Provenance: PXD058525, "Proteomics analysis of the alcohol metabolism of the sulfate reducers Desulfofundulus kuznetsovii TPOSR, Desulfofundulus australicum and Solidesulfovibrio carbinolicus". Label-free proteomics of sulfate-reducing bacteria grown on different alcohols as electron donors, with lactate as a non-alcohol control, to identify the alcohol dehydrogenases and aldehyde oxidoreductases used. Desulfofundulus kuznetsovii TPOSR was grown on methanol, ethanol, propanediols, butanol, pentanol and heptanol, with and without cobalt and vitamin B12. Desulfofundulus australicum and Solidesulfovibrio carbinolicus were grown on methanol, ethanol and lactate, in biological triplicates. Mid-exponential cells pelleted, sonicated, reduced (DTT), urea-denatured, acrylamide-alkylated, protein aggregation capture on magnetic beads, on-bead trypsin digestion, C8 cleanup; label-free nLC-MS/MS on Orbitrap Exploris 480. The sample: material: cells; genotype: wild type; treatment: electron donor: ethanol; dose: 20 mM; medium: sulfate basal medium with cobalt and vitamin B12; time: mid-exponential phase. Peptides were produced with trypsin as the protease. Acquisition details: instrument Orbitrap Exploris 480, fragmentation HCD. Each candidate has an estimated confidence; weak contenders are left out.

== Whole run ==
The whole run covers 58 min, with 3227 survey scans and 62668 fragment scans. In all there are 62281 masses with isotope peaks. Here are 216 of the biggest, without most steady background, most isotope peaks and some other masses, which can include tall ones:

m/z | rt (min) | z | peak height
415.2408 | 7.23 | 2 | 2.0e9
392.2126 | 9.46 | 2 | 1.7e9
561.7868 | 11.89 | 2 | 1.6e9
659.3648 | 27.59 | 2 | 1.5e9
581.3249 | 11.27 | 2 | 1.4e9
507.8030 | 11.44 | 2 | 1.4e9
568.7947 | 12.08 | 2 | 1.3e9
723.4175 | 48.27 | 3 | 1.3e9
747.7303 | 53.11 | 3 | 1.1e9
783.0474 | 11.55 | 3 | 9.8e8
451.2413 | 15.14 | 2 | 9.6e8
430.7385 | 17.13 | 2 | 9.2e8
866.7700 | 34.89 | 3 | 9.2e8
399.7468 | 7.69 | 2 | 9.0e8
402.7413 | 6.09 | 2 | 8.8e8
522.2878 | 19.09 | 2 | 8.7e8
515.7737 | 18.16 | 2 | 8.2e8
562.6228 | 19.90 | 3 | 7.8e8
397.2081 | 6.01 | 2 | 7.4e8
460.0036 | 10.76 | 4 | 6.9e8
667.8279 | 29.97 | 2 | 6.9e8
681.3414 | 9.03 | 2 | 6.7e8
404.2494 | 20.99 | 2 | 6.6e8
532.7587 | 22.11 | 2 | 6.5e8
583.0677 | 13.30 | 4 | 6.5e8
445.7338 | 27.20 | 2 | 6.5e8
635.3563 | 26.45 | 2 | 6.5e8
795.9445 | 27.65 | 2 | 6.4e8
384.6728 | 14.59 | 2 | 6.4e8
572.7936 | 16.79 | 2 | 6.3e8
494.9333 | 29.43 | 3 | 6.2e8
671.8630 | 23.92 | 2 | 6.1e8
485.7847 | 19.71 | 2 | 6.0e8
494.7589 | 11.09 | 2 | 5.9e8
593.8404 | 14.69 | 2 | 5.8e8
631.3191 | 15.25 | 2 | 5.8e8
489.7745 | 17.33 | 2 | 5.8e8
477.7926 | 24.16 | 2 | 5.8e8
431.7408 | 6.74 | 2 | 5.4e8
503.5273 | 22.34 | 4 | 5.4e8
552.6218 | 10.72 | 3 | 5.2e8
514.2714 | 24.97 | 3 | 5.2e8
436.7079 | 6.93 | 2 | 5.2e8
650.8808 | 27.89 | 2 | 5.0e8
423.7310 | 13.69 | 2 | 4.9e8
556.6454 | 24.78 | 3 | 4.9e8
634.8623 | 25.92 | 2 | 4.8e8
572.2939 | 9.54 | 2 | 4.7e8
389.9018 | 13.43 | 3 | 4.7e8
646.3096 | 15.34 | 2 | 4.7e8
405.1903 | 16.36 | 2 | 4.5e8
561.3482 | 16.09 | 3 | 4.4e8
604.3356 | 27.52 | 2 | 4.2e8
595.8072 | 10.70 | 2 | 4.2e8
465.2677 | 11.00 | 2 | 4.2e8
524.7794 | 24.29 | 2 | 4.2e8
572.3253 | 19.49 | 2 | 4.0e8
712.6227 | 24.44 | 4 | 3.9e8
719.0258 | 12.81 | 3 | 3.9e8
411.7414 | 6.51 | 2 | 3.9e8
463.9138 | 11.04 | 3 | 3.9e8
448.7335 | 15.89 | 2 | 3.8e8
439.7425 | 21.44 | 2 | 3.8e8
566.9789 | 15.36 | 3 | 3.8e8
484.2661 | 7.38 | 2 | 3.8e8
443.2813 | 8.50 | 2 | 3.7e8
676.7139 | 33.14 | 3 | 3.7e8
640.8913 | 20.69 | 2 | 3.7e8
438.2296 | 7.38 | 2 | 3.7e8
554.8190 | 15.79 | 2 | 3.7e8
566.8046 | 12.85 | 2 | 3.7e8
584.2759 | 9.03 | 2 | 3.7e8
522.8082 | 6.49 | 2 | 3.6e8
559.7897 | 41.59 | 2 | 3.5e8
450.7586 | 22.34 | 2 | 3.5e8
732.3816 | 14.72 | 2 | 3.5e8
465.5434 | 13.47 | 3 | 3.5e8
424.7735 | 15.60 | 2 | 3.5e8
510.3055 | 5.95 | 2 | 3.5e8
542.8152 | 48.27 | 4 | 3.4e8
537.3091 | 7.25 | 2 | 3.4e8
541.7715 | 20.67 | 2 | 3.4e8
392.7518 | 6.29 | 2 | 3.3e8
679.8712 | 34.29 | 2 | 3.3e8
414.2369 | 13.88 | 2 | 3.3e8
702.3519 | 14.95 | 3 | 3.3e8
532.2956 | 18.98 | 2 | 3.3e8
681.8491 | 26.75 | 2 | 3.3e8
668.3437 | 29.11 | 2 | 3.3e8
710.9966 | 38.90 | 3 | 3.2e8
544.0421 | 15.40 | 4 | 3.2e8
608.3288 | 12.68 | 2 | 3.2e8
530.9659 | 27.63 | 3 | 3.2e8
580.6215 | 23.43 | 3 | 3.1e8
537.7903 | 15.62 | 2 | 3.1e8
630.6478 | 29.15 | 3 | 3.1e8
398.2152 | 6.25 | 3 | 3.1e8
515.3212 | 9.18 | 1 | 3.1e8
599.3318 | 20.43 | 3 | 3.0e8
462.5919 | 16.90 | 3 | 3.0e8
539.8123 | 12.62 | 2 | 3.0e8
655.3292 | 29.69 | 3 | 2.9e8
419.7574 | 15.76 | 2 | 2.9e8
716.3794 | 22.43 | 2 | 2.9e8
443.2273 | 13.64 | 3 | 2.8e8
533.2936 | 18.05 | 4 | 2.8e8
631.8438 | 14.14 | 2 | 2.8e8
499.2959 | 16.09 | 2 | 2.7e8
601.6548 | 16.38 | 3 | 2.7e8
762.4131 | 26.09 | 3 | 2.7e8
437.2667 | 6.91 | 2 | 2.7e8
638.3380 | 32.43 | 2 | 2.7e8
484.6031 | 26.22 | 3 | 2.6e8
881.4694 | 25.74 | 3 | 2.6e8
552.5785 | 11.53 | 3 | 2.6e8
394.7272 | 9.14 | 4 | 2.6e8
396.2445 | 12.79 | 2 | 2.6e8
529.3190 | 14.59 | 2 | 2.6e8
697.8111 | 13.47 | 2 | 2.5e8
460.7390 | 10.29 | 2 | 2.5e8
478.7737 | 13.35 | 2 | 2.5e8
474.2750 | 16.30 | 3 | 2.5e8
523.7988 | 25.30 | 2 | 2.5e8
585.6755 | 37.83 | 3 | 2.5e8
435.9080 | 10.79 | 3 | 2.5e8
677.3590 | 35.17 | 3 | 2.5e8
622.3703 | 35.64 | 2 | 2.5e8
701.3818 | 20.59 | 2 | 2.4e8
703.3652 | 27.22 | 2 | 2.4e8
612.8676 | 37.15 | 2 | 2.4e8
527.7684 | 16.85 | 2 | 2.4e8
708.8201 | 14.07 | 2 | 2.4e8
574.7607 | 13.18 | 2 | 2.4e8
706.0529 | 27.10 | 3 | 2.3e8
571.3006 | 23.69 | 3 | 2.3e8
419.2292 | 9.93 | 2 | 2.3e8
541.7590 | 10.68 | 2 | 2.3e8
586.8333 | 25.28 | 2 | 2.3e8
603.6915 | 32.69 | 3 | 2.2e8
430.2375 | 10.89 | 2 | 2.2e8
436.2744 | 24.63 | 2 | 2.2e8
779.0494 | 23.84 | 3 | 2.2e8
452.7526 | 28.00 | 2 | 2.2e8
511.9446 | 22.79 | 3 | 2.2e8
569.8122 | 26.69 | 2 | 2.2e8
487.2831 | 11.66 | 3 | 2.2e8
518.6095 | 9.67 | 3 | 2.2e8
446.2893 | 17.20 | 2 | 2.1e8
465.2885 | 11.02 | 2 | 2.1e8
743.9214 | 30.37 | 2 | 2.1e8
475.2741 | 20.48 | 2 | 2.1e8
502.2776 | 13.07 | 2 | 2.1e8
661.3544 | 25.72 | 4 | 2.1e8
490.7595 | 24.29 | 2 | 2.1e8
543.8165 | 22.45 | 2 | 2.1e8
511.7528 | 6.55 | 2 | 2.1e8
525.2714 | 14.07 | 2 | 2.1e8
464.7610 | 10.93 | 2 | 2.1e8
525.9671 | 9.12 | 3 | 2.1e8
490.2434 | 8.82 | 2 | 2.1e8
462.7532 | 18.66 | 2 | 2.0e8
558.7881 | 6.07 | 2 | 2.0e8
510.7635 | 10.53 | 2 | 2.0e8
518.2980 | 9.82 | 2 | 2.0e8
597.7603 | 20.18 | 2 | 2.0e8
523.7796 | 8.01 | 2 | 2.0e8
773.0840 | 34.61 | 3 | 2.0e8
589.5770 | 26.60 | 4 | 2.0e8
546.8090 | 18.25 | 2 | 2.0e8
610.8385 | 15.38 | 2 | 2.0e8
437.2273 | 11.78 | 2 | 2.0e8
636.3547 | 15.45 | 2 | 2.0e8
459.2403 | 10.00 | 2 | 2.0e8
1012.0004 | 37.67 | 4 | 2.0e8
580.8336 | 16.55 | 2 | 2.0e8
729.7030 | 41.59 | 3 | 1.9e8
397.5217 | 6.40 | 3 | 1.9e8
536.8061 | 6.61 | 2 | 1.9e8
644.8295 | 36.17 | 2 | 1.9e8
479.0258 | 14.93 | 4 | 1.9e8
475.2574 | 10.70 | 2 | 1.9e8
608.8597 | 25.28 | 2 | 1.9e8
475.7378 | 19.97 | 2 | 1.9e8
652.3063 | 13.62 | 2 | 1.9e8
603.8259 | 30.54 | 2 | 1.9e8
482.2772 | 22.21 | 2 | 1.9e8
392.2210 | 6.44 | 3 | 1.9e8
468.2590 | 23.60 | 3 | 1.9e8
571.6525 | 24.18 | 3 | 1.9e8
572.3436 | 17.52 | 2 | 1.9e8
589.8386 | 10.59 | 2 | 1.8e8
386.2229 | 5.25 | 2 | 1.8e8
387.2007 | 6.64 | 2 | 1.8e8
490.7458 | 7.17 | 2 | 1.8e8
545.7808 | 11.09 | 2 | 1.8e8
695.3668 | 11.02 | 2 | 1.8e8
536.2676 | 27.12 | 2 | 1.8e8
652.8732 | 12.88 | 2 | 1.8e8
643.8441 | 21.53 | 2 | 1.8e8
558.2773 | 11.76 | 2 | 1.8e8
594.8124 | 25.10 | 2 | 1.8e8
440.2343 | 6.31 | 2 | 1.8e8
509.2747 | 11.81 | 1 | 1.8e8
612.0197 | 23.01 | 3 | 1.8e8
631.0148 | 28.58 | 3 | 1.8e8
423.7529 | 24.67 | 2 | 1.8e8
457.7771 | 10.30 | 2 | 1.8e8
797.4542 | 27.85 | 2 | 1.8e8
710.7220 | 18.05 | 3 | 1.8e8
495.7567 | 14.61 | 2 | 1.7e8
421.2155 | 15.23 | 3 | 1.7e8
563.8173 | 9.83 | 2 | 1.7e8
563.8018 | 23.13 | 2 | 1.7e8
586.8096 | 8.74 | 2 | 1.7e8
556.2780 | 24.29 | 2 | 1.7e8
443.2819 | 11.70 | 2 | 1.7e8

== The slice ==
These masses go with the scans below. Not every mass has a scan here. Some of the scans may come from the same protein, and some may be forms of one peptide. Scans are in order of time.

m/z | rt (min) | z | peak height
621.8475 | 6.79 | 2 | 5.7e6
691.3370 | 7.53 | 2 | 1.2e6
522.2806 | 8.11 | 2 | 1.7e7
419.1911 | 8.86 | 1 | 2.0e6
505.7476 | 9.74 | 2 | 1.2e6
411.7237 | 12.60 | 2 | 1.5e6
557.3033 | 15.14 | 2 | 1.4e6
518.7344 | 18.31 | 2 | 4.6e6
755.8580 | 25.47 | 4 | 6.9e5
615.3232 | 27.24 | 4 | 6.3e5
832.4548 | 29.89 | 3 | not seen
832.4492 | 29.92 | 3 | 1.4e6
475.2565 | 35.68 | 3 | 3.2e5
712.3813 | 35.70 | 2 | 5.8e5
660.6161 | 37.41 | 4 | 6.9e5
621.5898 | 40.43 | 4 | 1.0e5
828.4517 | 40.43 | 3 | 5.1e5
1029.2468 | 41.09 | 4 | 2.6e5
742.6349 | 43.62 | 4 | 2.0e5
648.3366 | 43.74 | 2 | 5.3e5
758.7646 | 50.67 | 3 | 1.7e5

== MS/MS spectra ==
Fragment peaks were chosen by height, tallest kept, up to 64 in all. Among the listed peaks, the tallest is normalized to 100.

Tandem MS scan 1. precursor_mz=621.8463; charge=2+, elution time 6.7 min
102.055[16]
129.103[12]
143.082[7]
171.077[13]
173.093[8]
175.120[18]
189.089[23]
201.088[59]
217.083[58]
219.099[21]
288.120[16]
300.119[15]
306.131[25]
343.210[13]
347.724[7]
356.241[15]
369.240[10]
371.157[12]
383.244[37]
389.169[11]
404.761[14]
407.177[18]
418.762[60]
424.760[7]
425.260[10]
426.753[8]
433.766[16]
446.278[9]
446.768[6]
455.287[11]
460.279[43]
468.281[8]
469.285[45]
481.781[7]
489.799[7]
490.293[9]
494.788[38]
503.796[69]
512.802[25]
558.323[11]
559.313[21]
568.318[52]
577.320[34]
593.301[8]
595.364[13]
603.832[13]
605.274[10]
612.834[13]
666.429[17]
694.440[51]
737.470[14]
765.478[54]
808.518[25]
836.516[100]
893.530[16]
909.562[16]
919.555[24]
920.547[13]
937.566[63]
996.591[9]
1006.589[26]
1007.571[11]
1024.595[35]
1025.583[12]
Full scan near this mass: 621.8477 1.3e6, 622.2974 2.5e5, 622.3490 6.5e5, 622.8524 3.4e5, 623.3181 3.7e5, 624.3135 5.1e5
Marked peaks: y2 +EA = 219.099, y3 +S = 306.131, y4 +T = 407.177, b3 +AKR = 356.241, b7 = 694.440, b7++ = 347.724, b8 +A = 765.478, b8++ = 383.244, b9 +A = 836.516, b9++ = 418.762, b10 +T = 937.566, b10++ = 469.285, b11 +S = 1024.595, b11++ = 512.802, b12++ +E = 577.320, y2-H2O = 201.088, y3-H2O = 288.120, y4-H2O = 389.169, b10-H2O = 919.555, b10-H2O++ = 460.279, b11-H2O = 1006.589, b11-NH3 = 1007.571, b11-H2O++ = 503.796, b12-H2O++ = 568.318, a9 = 808.518, a10 = 909.562, internal-AA = 143.082, internal-TS-H2O = 171.077, internal-AT = 173.093, internal-TS = 189.089, internal-SE = 217.083, imm. E = 102.055
Top hit: AKRPAAVAATSEA (very strong)
Source protein: Probable membrane transporter protein (C3Y92_15590, A0A4P6HPG0, Solidesulfovibrio carbinolicus)

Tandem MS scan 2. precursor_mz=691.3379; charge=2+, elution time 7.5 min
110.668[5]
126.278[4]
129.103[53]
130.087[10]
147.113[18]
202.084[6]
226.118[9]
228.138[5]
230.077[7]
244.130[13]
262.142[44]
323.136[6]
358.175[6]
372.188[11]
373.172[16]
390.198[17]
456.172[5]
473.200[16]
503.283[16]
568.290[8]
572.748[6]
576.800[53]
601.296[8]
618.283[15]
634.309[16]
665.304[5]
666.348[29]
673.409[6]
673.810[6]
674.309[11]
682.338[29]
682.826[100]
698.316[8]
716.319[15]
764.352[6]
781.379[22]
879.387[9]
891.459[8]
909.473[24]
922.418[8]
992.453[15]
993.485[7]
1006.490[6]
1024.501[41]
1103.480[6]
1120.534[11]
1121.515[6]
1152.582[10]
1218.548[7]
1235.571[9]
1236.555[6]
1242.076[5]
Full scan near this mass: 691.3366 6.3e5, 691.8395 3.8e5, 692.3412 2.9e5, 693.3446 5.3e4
Marked peaks: y1 +K = 147.113, y2 +D = 262.142, y3 +Q = 390.198, y4 +L = 503.283, y5 +Y = 666.348, y6 +D = 781.379, y7 +K = 909.473, y8 +D = 1024.501, y9 +K = 1152.582, y9++ = 576.800, y10++ +D = 634.309, b2 +ND = 230.077, b3 +K = 358.175, b4 +D = 473.200, b5 +K = 601.296, b6 +D = 716.319, b7 +Y = 879.387, b8 +L = 992.453, b9 +Q = 1120.534, b10 +D = 1235.571, b10++ = 618.283, y1-H2O = 129.103, y1-NH3 = 130.087, y2-H2O = 244.130, y3-H2O = 372.188, y3-NH3 = 373.172, y6-NH3 = 764.352, y7-H2O = 891.459, y8-H2O = 1006.490, y9-NH3++ = 568.290, b4-NH3 = 456.172, b6-H2O = 698.316, b10-NH3 = 1218.548, a2 = 202.084, parent-H2O++ = 682.338, parent-NH3++ = 682.826
Top hit: NDKDKDYLQDK (very strong)
Source protein: RNA polymerase sigma-54 factor (rpoN, A0A4P6HLL3, Solidesulfovibrio carbinolicus)

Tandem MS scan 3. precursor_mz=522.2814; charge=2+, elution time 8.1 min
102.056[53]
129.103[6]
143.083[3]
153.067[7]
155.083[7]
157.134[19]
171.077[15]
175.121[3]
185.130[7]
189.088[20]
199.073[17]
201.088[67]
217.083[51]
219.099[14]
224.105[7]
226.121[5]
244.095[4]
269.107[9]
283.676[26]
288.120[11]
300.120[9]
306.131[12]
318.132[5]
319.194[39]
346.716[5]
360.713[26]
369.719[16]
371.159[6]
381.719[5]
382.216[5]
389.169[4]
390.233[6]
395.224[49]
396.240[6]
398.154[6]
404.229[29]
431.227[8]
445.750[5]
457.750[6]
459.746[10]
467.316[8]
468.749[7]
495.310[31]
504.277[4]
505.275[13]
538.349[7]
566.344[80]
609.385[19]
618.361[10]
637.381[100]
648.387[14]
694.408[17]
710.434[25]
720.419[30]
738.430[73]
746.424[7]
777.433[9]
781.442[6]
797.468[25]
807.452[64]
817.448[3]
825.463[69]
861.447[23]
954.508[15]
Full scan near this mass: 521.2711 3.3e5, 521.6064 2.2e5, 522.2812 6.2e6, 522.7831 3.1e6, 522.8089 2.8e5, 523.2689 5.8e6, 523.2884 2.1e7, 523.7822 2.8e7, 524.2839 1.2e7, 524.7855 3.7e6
Against scan 1, the neutral mass is about 199.13 Da lighter. The peaks in common include scan 1's y2 and y3. Moved by the same mass, divided by the ion's charge: that scan's b7 to 495.310 (b5 here), b8 to 566.344 (b6 here), b8++ to 283.676 (b6++ here), b9 to 637.381 (b7 here), b9++ to 319.194 (b7++ here).
Marked peaks: y2 +EA = 219.099, y3 +S = 306.131, b4 = 396.240, b5 +V = 495.310, b6 +A = 566.344, b6++ = 283.676, b7 +A = 637.381, b7++ = 319.194, b8 +T = 738.430, b8++ = 369.719, b9 +S = 825.463, b10 +E = 954.508, y2-H2O = 201.088, y3-H2O = 288.120, y4-H2O = 389.169, b8-H2O = 720.419, b8-H2O++ = 360.713, b9-H2O = 807.452, b9-H2O++ = 404.229, b10-H2O++ = 468.749, a6 = 538.349, a7 = 609.385, a8 = 710.434, a9 = 797.468, internal-AA = 143.083, internal-TS-H2O = 171.077, internal-TS = 189.088, internal-SE-H2O = 199.073, internal-SE = 217.083, internal-TSE-H2O = 300.120, internal-TSE = 318.132, imm. E = 102.056
Top hit: RPAAVAATSEA (very strong)
Source protein: Probable membrane transporter protein (C3Y92_15590, A0A4P6HPG0, Solidesulfovibrio carbinolicus)

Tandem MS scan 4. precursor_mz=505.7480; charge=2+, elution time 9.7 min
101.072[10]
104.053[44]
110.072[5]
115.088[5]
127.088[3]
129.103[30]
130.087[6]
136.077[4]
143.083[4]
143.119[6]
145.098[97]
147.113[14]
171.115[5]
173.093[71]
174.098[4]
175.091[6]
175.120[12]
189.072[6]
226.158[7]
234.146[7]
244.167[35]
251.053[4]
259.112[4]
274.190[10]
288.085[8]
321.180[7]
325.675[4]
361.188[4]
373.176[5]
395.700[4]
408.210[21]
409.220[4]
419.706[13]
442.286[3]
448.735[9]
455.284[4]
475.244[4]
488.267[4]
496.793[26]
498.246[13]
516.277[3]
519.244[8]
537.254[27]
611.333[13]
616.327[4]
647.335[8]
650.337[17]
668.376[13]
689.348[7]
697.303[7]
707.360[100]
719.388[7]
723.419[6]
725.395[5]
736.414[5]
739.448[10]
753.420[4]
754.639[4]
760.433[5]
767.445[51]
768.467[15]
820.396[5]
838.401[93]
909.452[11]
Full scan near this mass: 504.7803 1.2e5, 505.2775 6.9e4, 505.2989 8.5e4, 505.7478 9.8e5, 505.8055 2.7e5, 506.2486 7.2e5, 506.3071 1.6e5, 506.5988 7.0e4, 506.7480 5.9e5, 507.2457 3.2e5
Marked peaks: y1 +K = 147.113, y2 +S = 234.146, y3 +S = 321.180, y4 +S = 408.210, y5 +E = 537.254, y6 +I = 650.337, y6++ = 325.675, y7 +G = 707.360, y8 +M = 838.401, y8++ = 419.706, b2 +TA = 173.093, y1-H2O = 129.103, y1-NH3 = 130.087, y5-H2O = 519.244, y7-H2O = 689.348, y8-H2O = 820.396, a2 = 145.098, internal-GI-CO = 143.119, internal-GI = 171.115, internal-MG = 189.072, imm. M = 104.053, b2 iso1 = 174.098
Top hit: TAMGIESSSK (very strong)
Source protein: RNA polymerase sigma-54 factor (rpoN, A0A4P6HLL3, Solidesulfovibrio carbinolicus)

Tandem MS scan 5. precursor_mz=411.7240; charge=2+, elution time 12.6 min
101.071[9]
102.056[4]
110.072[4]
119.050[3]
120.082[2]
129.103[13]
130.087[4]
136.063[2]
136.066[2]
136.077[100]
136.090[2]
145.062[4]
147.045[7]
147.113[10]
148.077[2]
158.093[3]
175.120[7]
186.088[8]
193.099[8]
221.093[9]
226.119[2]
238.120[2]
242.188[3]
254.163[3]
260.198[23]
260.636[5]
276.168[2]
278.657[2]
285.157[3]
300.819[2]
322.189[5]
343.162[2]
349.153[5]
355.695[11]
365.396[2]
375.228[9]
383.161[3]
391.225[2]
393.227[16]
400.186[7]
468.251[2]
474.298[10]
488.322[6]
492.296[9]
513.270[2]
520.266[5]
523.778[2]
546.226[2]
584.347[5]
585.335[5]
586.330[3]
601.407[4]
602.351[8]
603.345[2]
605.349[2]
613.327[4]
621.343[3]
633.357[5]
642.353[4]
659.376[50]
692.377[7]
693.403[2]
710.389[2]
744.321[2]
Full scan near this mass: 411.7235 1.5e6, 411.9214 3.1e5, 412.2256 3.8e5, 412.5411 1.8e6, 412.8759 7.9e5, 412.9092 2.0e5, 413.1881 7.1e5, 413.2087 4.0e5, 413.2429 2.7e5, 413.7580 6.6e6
Marked peaks: y1 +K = 147.113, y2 +I = 260.198, y3 +D = 375.228, y4 +V = 474.298, y5 +Q = 602.351, y6 +G = 659.376, b2 +YG = 221.093, b3 +Q = 349.153, y1-H2O = 129.103, y1-NH3 = 130.087, y2-H2O = 242.188, y5-H2O = 584.347, y5-NH3 = 585.335, y6-NH3 = 642.353, b5-NH3 = 546.226, a2 = 193.099, internal-GQ-CO = 158.093, internal-GQ = 186.088, internal-GQV = 285.157, internal-QVD = 343.162, internal-GQVD = 400.186, imm. Q = 101.071, imm. Y = 136.077
Top hit: YGQVDIK (strong) / YGQVDLK (very weak)
Source protein: Probable membrane transporter protein (C3Y92_15590, A0A4P6HPG0, Solidesulfovibrio carbinolicus)
Probably mixed in: DGQDKAEVAFR (3+, m/z 412.54): y1 = 175.120, y2 = 322.189, y3 = 393.227, y4 = 492.296, y5 = 621.343, y6 = 692.377, b7 = 744.321

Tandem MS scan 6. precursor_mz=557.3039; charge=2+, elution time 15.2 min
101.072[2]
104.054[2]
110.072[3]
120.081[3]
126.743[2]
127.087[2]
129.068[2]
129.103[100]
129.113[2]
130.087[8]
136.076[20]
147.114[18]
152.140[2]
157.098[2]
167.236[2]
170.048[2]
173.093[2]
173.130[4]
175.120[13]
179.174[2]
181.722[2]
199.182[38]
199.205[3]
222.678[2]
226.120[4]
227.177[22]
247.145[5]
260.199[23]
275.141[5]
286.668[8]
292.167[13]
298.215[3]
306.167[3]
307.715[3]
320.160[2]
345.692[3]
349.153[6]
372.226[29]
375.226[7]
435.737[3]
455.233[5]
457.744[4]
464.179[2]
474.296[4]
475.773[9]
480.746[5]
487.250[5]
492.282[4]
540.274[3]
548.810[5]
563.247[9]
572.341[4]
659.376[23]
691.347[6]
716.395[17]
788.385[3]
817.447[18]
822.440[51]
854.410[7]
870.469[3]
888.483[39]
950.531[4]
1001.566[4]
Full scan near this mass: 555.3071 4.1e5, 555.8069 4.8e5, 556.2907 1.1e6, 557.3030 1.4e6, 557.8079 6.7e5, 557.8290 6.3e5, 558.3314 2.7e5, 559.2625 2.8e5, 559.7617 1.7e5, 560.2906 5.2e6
Against scan 5, this peptide measures about 291.16 Da heavier. The peaks in common include that scan's y1, y2, y3, y4 and y6.
Marked peaks: y1 +K = 147.114, y2 +I = 260.199, y3 +D = 375.226, y4 +V = 474.296, y6 +GQ = 659.376, y7 +Y = 822.440, y8 +K = 950.531, y8++ = 475.773, b2 +YK = 292.167, b3 +Y = 455.233, b7 = 854.410, y1-H2O = 129.103, y1-NH3 = 130.087, b2-NH3 = 275.141, internal-YGQ = 349.153, imm. Q = 101.072, imm. Y = 136.076
Top hit: YKYGQVDIK (strong) / YKYGQVDLK (very weak)
Source protein: Probable membrane transporter protein (C3Y92_15590, A0A4P6HPG0, Solidesulfovibrio carbinolicus)
Probably mixed in: LLATGSSLPQK (2+, m/z 557.83): b2 = 227.177, b3 = 298.215, y3 = 372.226, y5 = 572.341, y7 = 716.395, y8 = 817.447, y9 = 888.483, y10 = 1001.566

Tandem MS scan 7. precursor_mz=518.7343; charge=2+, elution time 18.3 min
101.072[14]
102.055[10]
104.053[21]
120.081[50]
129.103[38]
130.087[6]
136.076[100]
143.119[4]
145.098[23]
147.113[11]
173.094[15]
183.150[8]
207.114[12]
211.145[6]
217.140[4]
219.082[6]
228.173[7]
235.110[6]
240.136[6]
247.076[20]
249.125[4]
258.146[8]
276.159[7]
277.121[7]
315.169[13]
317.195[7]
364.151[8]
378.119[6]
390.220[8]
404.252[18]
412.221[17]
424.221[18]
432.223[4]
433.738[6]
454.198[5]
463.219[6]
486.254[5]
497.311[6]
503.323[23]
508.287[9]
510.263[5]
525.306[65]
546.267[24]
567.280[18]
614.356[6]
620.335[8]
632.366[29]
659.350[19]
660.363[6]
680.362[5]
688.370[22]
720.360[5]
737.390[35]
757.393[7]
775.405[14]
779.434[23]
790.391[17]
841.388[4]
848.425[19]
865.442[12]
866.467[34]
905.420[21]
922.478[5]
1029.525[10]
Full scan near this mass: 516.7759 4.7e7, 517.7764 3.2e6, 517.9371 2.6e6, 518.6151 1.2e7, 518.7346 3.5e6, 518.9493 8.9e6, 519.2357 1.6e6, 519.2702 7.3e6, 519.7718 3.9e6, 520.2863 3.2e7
Marked peaks: y3 +AAR = 317.195, y4 +D = 432.223, y5 +N = 546.267, y6 +L = 659.350, y7 +M = 790.391, y8 +D = 905.420, b2 +MD = 247.076, b3 +M = 378.119, a2 = 219.082, imm. M = 104.053
Top hit: MDMLNDAAR (very strong)
Source protein: Probable membrane transporter protein (C3Y92_15590, A0A4P6HPG0, Solidesulfovibrio carbinolicus)
Probably mixed in: KGEPLYSFEVKEK (3+, m/z 518.62): y1 = 147.113, y2 = 276.159, b3 = 315.169, y3 = 404.252, b4 = 412.221, y4 = 503.323, b5 = 525.306, y5 = 632.366, b6 = 688.370, b7 = 775.405, y6 = 779.434, y7 = 866.467, b8 = 922.478, y8 = 1029.525

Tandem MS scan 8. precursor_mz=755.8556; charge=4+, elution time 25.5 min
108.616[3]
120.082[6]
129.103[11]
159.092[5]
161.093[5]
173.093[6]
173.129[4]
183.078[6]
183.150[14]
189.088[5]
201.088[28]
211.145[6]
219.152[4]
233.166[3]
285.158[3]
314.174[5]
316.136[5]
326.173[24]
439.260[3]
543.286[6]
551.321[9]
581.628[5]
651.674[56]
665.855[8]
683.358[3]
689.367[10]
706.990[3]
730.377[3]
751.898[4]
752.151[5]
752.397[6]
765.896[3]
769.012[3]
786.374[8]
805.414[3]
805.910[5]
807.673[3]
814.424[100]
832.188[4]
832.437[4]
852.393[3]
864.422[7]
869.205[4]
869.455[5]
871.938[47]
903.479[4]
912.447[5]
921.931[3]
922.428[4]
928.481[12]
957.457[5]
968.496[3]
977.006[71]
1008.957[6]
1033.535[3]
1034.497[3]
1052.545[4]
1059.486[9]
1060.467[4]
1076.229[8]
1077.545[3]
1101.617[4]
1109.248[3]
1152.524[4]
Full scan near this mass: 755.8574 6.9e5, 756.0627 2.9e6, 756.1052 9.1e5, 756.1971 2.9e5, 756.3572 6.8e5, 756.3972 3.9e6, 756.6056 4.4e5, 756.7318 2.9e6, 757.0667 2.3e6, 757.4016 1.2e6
Marked peaks: no ion series assigned
Top hit: none found

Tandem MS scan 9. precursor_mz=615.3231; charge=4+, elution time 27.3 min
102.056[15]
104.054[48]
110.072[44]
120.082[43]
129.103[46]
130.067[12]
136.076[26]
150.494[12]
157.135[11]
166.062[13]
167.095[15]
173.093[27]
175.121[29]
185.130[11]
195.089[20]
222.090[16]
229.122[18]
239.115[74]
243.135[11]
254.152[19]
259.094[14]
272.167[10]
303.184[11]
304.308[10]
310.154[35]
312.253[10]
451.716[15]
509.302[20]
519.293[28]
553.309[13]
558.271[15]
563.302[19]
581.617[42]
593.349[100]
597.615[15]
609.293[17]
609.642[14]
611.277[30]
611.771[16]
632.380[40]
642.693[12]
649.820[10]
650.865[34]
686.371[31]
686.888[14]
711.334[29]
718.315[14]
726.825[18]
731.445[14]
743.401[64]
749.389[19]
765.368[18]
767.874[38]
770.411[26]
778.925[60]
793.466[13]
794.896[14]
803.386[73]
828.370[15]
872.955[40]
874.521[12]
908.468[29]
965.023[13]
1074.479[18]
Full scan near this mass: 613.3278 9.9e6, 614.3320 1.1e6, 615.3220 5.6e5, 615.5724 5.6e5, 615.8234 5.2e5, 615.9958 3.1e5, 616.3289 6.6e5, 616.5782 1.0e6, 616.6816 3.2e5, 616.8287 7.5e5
Marked peaks: y1 +R = 175.121, y8++ = 509.302, y10++ +PA = 593.349, y11++ +D = 650.865, y12++ +A = 686.371, y13++ +N = 743.401, y14++ +A = 778.925, y15+++ +M = 563.302, y16++ +G = 872.955, y17++ +A = 908.468, y18++ +I = 965.023, b2 +AT = 173.093, b3 +V = 272.167, y14-NH3++ = 770.411, b3-H2O = 254.152, imm. E = 102.056, imm. M = 104.054, imm. H = 110.072
Top hit: ATVEEIAGMANADPAHVEKVLHR (very strong)
Source protein: RNA polymerase sigma-54 factor (rpoN, A0A4P6HLL3, Solidesulfovibrio carbinolicus)

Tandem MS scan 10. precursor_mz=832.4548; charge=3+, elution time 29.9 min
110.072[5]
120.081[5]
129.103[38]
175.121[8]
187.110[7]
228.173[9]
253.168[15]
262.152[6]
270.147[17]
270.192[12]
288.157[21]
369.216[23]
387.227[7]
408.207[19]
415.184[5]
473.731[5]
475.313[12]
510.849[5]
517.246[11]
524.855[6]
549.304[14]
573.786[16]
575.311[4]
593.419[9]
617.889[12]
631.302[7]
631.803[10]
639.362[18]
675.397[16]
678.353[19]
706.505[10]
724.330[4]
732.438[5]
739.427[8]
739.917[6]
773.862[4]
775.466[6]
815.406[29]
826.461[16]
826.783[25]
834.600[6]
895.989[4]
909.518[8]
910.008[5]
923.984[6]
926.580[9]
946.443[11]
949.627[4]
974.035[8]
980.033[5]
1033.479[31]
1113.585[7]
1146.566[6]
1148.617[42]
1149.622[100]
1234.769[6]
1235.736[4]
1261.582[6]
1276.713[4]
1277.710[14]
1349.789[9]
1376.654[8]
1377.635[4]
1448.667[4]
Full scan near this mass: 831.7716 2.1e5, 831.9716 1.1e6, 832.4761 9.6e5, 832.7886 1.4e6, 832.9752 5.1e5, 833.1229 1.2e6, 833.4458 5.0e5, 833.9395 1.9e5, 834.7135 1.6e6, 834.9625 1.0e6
Marked peaks: y1 +R = 175.121, y2 +S = 262.152, y5 +STV = 549.304, y6 +E = 678.353, y7 +H = 815.406, y7++ = 408.207, y8 +M = 946.443, y8++ = 473.731, y9 +S = 1033.479, y9++ = 517.246, y10 +I = 1146.566, y10++ = 573.786, y11 +D = 1261.582, y11++ = 631.302, y13++ +AD = 724.330, y14++ +V = 773.862, y20++ = 1113.585, b2 +LR = 270.192, b5 +PLI = 593.419, b6 +L = 706.505, b7 +K = 834.600, b8 +D = 949.627, b8++ = 475.313, b9++ +V = 524.855, b11 +AD = 1234.769, b11++ = 617.889, b12 +D = 1349.789, b12++ = 675.397, b14++ +IS = 775.466, b16++ +MH = 909.518, b17++ +E = 974.035, b2-NH3 = 253.168, parent-H2O+++ = 826.461, parent-NH3+++ = 826.783, internal-ADDI = 415.184, imm. H = 110.072, y11++ iso1 = 631.803
Top hit: LRPLILKDVADDISMHESTVSR (very strong)
Source protein: RNA polymerase sigma-54 factor (rpoN, A0A4P6HLL3, Solidesulfovibrio carbinolicus)
Probably mixed in: SVTVKPGMELFIVSR (2+, m/z 831.97): b2 = 187.110, b3 = 288.157, b4 = 387.227, y10 = 1148.617, y11 = 1276.713

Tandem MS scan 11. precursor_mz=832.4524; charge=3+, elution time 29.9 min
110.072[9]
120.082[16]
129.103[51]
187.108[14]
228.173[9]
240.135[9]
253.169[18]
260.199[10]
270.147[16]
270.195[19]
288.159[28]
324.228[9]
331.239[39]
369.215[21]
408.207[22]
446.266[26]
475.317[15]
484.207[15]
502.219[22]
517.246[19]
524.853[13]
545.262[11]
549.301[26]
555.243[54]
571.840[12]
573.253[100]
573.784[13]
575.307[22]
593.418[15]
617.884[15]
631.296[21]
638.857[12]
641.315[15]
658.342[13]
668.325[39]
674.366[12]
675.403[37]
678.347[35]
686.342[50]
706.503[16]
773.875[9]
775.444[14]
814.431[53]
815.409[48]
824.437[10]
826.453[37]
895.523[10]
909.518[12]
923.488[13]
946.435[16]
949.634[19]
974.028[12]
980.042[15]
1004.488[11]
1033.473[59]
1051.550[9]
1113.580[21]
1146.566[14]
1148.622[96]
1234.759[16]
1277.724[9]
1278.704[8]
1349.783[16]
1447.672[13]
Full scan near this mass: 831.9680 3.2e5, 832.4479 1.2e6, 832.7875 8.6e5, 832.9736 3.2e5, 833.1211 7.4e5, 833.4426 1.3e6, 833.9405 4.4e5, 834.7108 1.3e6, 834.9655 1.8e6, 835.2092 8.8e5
Same precursor as scan 10 and at about the same time. The peaks in common include scan 10's y8, y9, y9++, y10, y10++, y11++, y14++ and y20++.
Marked peaks: y5 = 549.301, y6 +E = 678.347, y7 +H = 815.409, y7++ = 408.207, y8 +M = 946.435, y9 +S = 1033.473, y9++ = 517.246, y10 +I = 1146.566, y10++ = 573.784, y11++ +D = 631.296, y13 +AD = 1447.672, y14++ +V = 773.875, y20++ = 1113.580, b2 +LR = 270.195, b5 +PLI = 593.418, b6 +L = 706.503, b8 +KD = 949.634, b8++ = 475.317, b9++ +V = 524.853, b11 +AD = 1234.759, b11++ = 617.884, b12 +D = 1349.783, b12++ = 675.403, b14++ +IS = 775.444, b16++ +MH = 909.518, b17++ +E = 974.028, b2-NH3 = 253.169, parent-H2O+++ = 826.453, internal-VS = 187.108, internal-STV-H2O = 270.147, internal-STV = 288.159, internal-PLI = 324.228, imm. H = 110.072
Top hit: LRPLILKDVADDISMHESTVSR (very strong)
Source protein: RNA polymerase sigma-54 factor (rpoN, A0A4P6HLL3, Solidesulfovibrio carbinolicus)

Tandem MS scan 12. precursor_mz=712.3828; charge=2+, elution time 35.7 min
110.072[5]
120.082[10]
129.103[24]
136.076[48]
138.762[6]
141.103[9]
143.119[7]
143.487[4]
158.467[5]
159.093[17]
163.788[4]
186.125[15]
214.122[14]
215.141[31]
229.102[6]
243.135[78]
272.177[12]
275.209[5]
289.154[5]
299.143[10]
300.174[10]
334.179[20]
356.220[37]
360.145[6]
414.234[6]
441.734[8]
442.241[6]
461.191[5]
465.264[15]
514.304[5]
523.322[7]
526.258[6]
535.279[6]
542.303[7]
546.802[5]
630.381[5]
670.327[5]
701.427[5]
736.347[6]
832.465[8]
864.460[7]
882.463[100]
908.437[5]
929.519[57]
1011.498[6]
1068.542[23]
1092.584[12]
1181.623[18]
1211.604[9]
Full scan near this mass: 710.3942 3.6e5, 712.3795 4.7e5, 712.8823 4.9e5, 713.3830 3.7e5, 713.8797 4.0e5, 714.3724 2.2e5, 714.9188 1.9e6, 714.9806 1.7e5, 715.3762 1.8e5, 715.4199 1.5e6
Marked peaks: y2 +KK = 275.209, y4 +TF = 523.322, y7 +PMM = 882.463, y7++ = 441.734, y8 +W = 1068.542, y9 +L = 1181.623, b2 +IE = 243.135, b3 +L = 356.220, b4 +W = 542.303, y1-H2O = 129.103, y7-H2O = 864.460, y8-NH3++ = 526.258, a2 = 215.141, a4 = 514.304, internal-PM = 229.102, internal-LW-CO = 272.177, internal-LW = 300.174, internal-PMM = 360.145, internal-PMMT = 461.191, imm. F = 120.082, imm. W = 159.093
Top hit: IELWPMMTFKK (very strong)
Source protein: Probable membrane transporter protein (C3Y92_15590, A0A4P6HPG0, Solidesulfovibrio carbinolicus)

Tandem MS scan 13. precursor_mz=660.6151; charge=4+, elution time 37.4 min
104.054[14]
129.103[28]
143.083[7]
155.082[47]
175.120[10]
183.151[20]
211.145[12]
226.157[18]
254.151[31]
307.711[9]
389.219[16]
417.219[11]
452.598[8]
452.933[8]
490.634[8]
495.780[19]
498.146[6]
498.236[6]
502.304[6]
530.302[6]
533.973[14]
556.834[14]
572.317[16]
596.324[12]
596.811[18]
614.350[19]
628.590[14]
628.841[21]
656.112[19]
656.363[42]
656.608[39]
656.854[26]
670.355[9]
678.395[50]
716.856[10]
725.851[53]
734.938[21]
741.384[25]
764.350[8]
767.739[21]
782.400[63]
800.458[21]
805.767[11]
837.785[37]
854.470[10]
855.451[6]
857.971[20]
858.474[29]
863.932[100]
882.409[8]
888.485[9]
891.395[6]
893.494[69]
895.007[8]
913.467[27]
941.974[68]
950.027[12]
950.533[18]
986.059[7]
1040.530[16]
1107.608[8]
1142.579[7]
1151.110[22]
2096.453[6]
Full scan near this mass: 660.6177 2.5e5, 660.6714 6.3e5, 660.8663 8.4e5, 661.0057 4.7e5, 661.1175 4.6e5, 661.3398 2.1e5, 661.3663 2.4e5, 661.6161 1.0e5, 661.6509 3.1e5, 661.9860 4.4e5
Marked peaks: y1 +R = 175.120, y9++ = 556.834, y10++ +D = 614.350, y11++ +K = 678.395, y11+++ = 452.598, y12++ +L = 734.938, y13++ +M = 800.458, y13+++ = 533.973, y14++ +D = 857.971, y14+++ = 572.317, y15++ +A = 893.494, y16++ +I = 950.027, y20++ = 1151.110, y20+++ = 767.739, y22+++ +PI = 837.785, y22++++ = 628.590, b2 +KP = 226.157, b7 = 741.384, b8 +I = 854.470, b10 +AD = 1040.530, y20-NH3++ = 1142.579, parent-H2O++++ = 656.112, parent-NH3++++ = 656.363, imm. M = 104.054, y11+++ iso1 = 452.933, y22++++ iso1 = 628.841, parent-NH3++++ iso1 = 656.608, parent-NH3++++ iso2 = 656.854, y14++ iso1 = 858.474, y16++ iso1 = 950.533
Top hit: KPISDEAIADMLKDELQINIARR (very strong)
Source protein: RNA polymerase sigma-54 factor (rpoN, A0A4P6HLL3, Solidesulfovibrio carbinolicus)

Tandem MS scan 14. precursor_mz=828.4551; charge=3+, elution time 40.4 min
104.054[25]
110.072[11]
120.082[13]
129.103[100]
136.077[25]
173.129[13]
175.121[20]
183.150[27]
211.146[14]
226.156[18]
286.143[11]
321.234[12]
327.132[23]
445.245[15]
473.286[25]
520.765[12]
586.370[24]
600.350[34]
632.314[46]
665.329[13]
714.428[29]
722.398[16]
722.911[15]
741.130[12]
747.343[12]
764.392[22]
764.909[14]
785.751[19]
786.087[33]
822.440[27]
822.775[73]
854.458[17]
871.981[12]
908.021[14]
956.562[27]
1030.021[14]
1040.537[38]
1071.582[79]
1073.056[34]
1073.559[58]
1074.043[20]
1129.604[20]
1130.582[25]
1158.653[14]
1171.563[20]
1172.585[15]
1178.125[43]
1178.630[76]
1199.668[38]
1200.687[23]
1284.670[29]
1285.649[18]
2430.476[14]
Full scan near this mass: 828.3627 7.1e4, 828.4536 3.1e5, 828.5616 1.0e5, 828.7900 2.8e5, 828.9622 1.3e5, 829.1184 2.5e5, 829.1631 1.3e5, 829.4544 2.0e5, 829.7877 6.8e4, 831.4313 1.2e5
Compared with scan 13, the neutral mass is about 156.09 Da lighter. Shared peaks include scan 13's b2, b8, b10 and y1. Moved by the same mass, divided by the ion's charge: scan 13's y11++ to 600.350 (y10++ here), y13++ to 722.398 (y12++ here), y16++ to 871.981 (y15++ here), y20++ to 1073.056 (y19++ here), y22+++ to 785.751 (y21+++ here).
Marked peaks: y1 +R = 175.121, y4 +NIA = 473.286, y5 +I = 586.370, y6 +Q = 714.428, y8 +EL = 956.562, y9 +D = 1071.582, y10 +K = 1199.668, y10++ = 600.350, y12++ +ML = 722.398, y15++ +IAD = 871.981, y19++ = 1073.056, y20++ +I = 1129.604, y21++ +P = 1178.125, y21+++ = 785.751, b2 +KP = 226.156, b8 = 854.458, b10 +AD = 1040.537, b10++ = 520.765, b11 +M = 1171.563, b12 +L = 1284.670, b14++ +KD = 764.392, b3-H2O = 321.234, parent-H2O+++ = 822.440, parent-NH3+++ = 822.775, internal-PI-CO = 183.150, internal-PI = 211.146, imm. M = 104.054, y21+++ iso1 = 786.087, y19++ iso1 = 1073.559, y21++ iso1 = 1178.630
Top hit: KPISDEAIADMLKDELQINIAR (strong)
Source protein: RNA polymerase sigma-54 factor (rpoN, A0A4P6HLL3, Solidesulfovibrio carbinolicus)

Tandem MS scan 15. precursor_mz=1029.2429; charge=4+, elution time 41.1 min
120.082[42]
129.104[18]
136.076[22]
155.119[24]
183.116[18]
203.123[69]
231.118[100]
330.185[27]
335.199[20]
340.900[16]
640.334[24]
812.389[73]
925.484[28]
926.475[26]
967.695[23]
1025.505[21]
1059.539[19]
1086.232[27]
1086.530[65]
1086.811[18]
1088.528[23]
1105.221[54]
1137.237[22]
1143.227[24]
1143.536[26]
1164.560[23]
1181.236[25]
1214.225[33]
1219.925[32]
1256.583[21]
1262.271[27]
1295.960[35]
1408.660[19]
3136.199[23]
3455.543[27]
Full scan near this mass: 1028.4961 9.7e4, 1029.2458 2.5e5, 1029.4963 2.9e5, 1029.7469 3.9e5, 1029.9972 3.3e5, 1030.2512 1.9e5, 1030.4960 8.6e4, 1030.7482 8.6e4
Marked peaks: y3 +TSK = 335.199, y6 +FAS = 640.334, y8 +GD = 812.389, y9 +L = 925.484, y10 +Y = 1088.528, y35+++ = 1262.271, b2 +VM = 231.118, b3 +V = 330.185, y1-H2O = 129.104, a2 = 203.123, imm. F = 120.082, imm. Y = 136.076
Top hit: VMVEDNNGPTGADAAIEKELLKNAEWDDYLGDFASTSK (weak)
Source protein: RNA polymerase sigma-54 factor (rpoN, A0A4P6HLL3, Solidesulfovibrio carbinolicus), if the peptide is right

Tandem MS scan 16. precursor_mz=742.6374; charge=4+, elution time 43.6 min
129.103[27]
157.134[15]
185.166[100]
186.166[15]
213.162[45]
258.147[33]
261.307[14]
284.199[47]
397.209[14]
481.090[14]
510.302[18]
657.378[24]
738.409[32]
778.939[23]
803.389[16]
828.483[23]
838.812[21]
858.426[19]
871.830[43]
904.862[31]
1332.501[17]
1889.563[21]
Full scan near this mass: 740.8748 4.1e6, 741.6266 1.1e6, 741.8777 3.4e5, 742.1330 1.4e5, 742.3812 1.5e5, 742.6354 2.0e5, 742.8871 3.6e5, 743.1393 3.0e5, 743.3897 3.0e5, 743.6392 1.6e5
Marked peaks: no ion series assigned
Top hit: unidentified

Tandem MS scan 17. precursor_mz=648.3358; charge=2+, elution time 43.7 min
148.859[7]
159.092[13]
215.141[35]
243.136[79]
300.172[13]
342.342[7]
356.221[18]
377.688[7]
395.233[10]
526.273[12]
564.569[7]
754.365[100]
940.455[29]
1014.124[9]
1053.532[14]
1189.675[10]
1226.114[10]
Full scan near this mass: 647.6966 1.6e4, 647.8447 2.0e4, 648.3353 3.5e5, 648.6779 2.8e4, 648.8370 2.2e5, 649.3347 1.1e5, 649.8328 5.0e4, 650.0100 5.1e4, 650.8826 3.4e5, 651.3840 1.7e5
Against scan 12, this peptide measures about 128.09 Da lighter. Recurring here: that scan's b2 and b3. Shifted by that mass, divided by the ion's charge: scan 12's y4 to 395.233 (y3 here), y7 to 754.365 (y6 here), y7++ to 377.688 (y6++ here), y8 to 940.455 (y7 here), y9 to 1053.532 (y8 here).
Marked peaks: y3 +TFK = 395.233, y4 +M = 526.273, y6 +PM = 754.365, y6++ = 377.688, y7 +W = 940.455, y8 +L = 1053.532, b2 +IE = 243.136, b3 +L = 356.221, a2 = 215.141, internal-LW = 300.172, imm. W = 159.092
Top hit: IELWPMMTFK (very strong)
Source protein: Probable membrane transporter protein (C3Y92_15590, A0A4P6HPG0, Solidesulfovibrio carbinolicus)

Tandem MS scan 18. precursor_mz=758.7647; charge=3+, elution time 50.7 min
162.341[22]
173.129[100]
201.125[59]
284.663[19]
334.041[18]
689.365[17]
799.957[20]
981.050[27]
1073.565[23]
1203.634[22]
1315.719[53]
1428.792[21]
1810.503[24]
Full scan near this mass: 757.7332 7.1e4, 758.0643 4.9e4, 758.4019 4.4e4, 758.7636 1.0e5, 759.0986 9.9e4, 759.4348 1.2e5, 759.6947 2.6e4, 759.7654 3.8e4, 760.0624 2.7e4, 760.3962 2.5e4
Marked peaks: y10 = 1073.565, y12 +LE = 1315.719, y13 +I = 1428.792, y15++ +AV = 799.957, y19++ = 981.050, b2 +SI = 201.125, a2 = 173.129
Top hit: SIIGFGTAVILEDEAEKLAGLK (strong)
Source protein: Pyridoxamine 5'-phosphate oxidase family protein (C3Y92_16630, A0A4P6HRD3, Solidesulfovibrio carbinolicus)

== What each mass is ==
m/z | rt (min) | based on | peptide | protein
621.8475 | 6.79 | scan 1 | AKRPAAVAATSEA | Probable membrane transporter protein (A0A4P6HPG0)
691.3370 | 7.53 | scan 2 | NDKDKDYLQDK | rpoN
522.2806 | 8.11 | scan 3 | RPAAVAATSEA | Probable membrane transporter protein (A0A4P6HPG0)
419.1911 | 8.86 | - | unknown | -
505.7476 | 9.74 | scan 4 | TAMGIESSSK | rpoN
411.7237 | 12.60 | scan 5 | YGQVDIK | Probable membrane transporter protein (A0A4P6HPG0)
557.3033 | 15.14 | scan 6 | YKYGQVDIK | Probable membrane transporter protein (A0A4P6HPG0)
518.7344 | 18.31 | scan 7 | MDMLNDAAR | Probable membrane transporter protein (A0A4P6HPG0)
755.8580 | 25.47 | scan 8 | unknown | -
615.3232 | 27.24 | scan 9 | ATVEEIAGMANADPAHVEKVLHR | rpoN
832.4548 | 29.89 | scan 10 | LRPLILKDVADDISMHESTVSR | rpoN
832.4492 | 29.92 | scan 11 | LRPLILKDVADDISMHESTVSR | rpoN
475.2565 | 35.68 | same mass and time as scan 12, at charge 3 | IELWPMMTFKK | Probable membrane transporter protein (A0A4P6HPG0)
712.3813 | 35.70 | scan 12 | IELWPMMTFKK | Probable membrane transporter protein (A0A4P6HPG0)
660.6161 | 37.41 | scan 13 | KPISDEAIADMLKDELQINIARR | rpoN
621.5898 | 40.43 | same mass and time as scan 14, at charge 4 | KPISDEAIADMLKDELQINIAR | rpoN
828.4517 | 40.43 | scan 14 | KPISDEAIADMLKDELQINIAR | rpoN
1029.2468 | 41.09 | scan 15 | VMVEDNNGPTGADAAIEKELLKNAEWDDYLGDFASTSK (uncertain) | rpoN, if the peptide is right
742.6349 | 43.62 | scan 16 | unknown | -
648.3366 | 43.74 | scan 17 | IELWPMMTFK | Probable membrane transporter protein (A0A4P6HPG0)
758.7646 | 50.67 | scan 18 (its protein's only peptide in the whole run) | SIIGFGTAVILEDEAEKLAGLK | Pyridoxamine 5'-phosphate oxidase family protein (A0A4P6HRD3) (rests on one peptide)

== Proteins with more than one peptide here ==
- Scans 1, 3, 5, 6, 7, 12 and 17: 7 peptides of Probable membrane transporter protein (C3Y92_15590, A0A4P6HPG0, Solidesulfovibrio carbinolicus). These scans cover residues 1-9, 77-85, 162-172 and 339-351 of its 351 residues.
- Scans 2, 4, 9, 10, 11, 13 and 14: 6 peptides of RNA polymerase sigma-54 factor (rpoN, A0A4P6HLL3, Solidesulfovibrio carbinolicus). These scans cover residues 161-183, 310-320, 360-381, 433-455 and 462-471 of its 476 residues. Scan 15 may belong here too.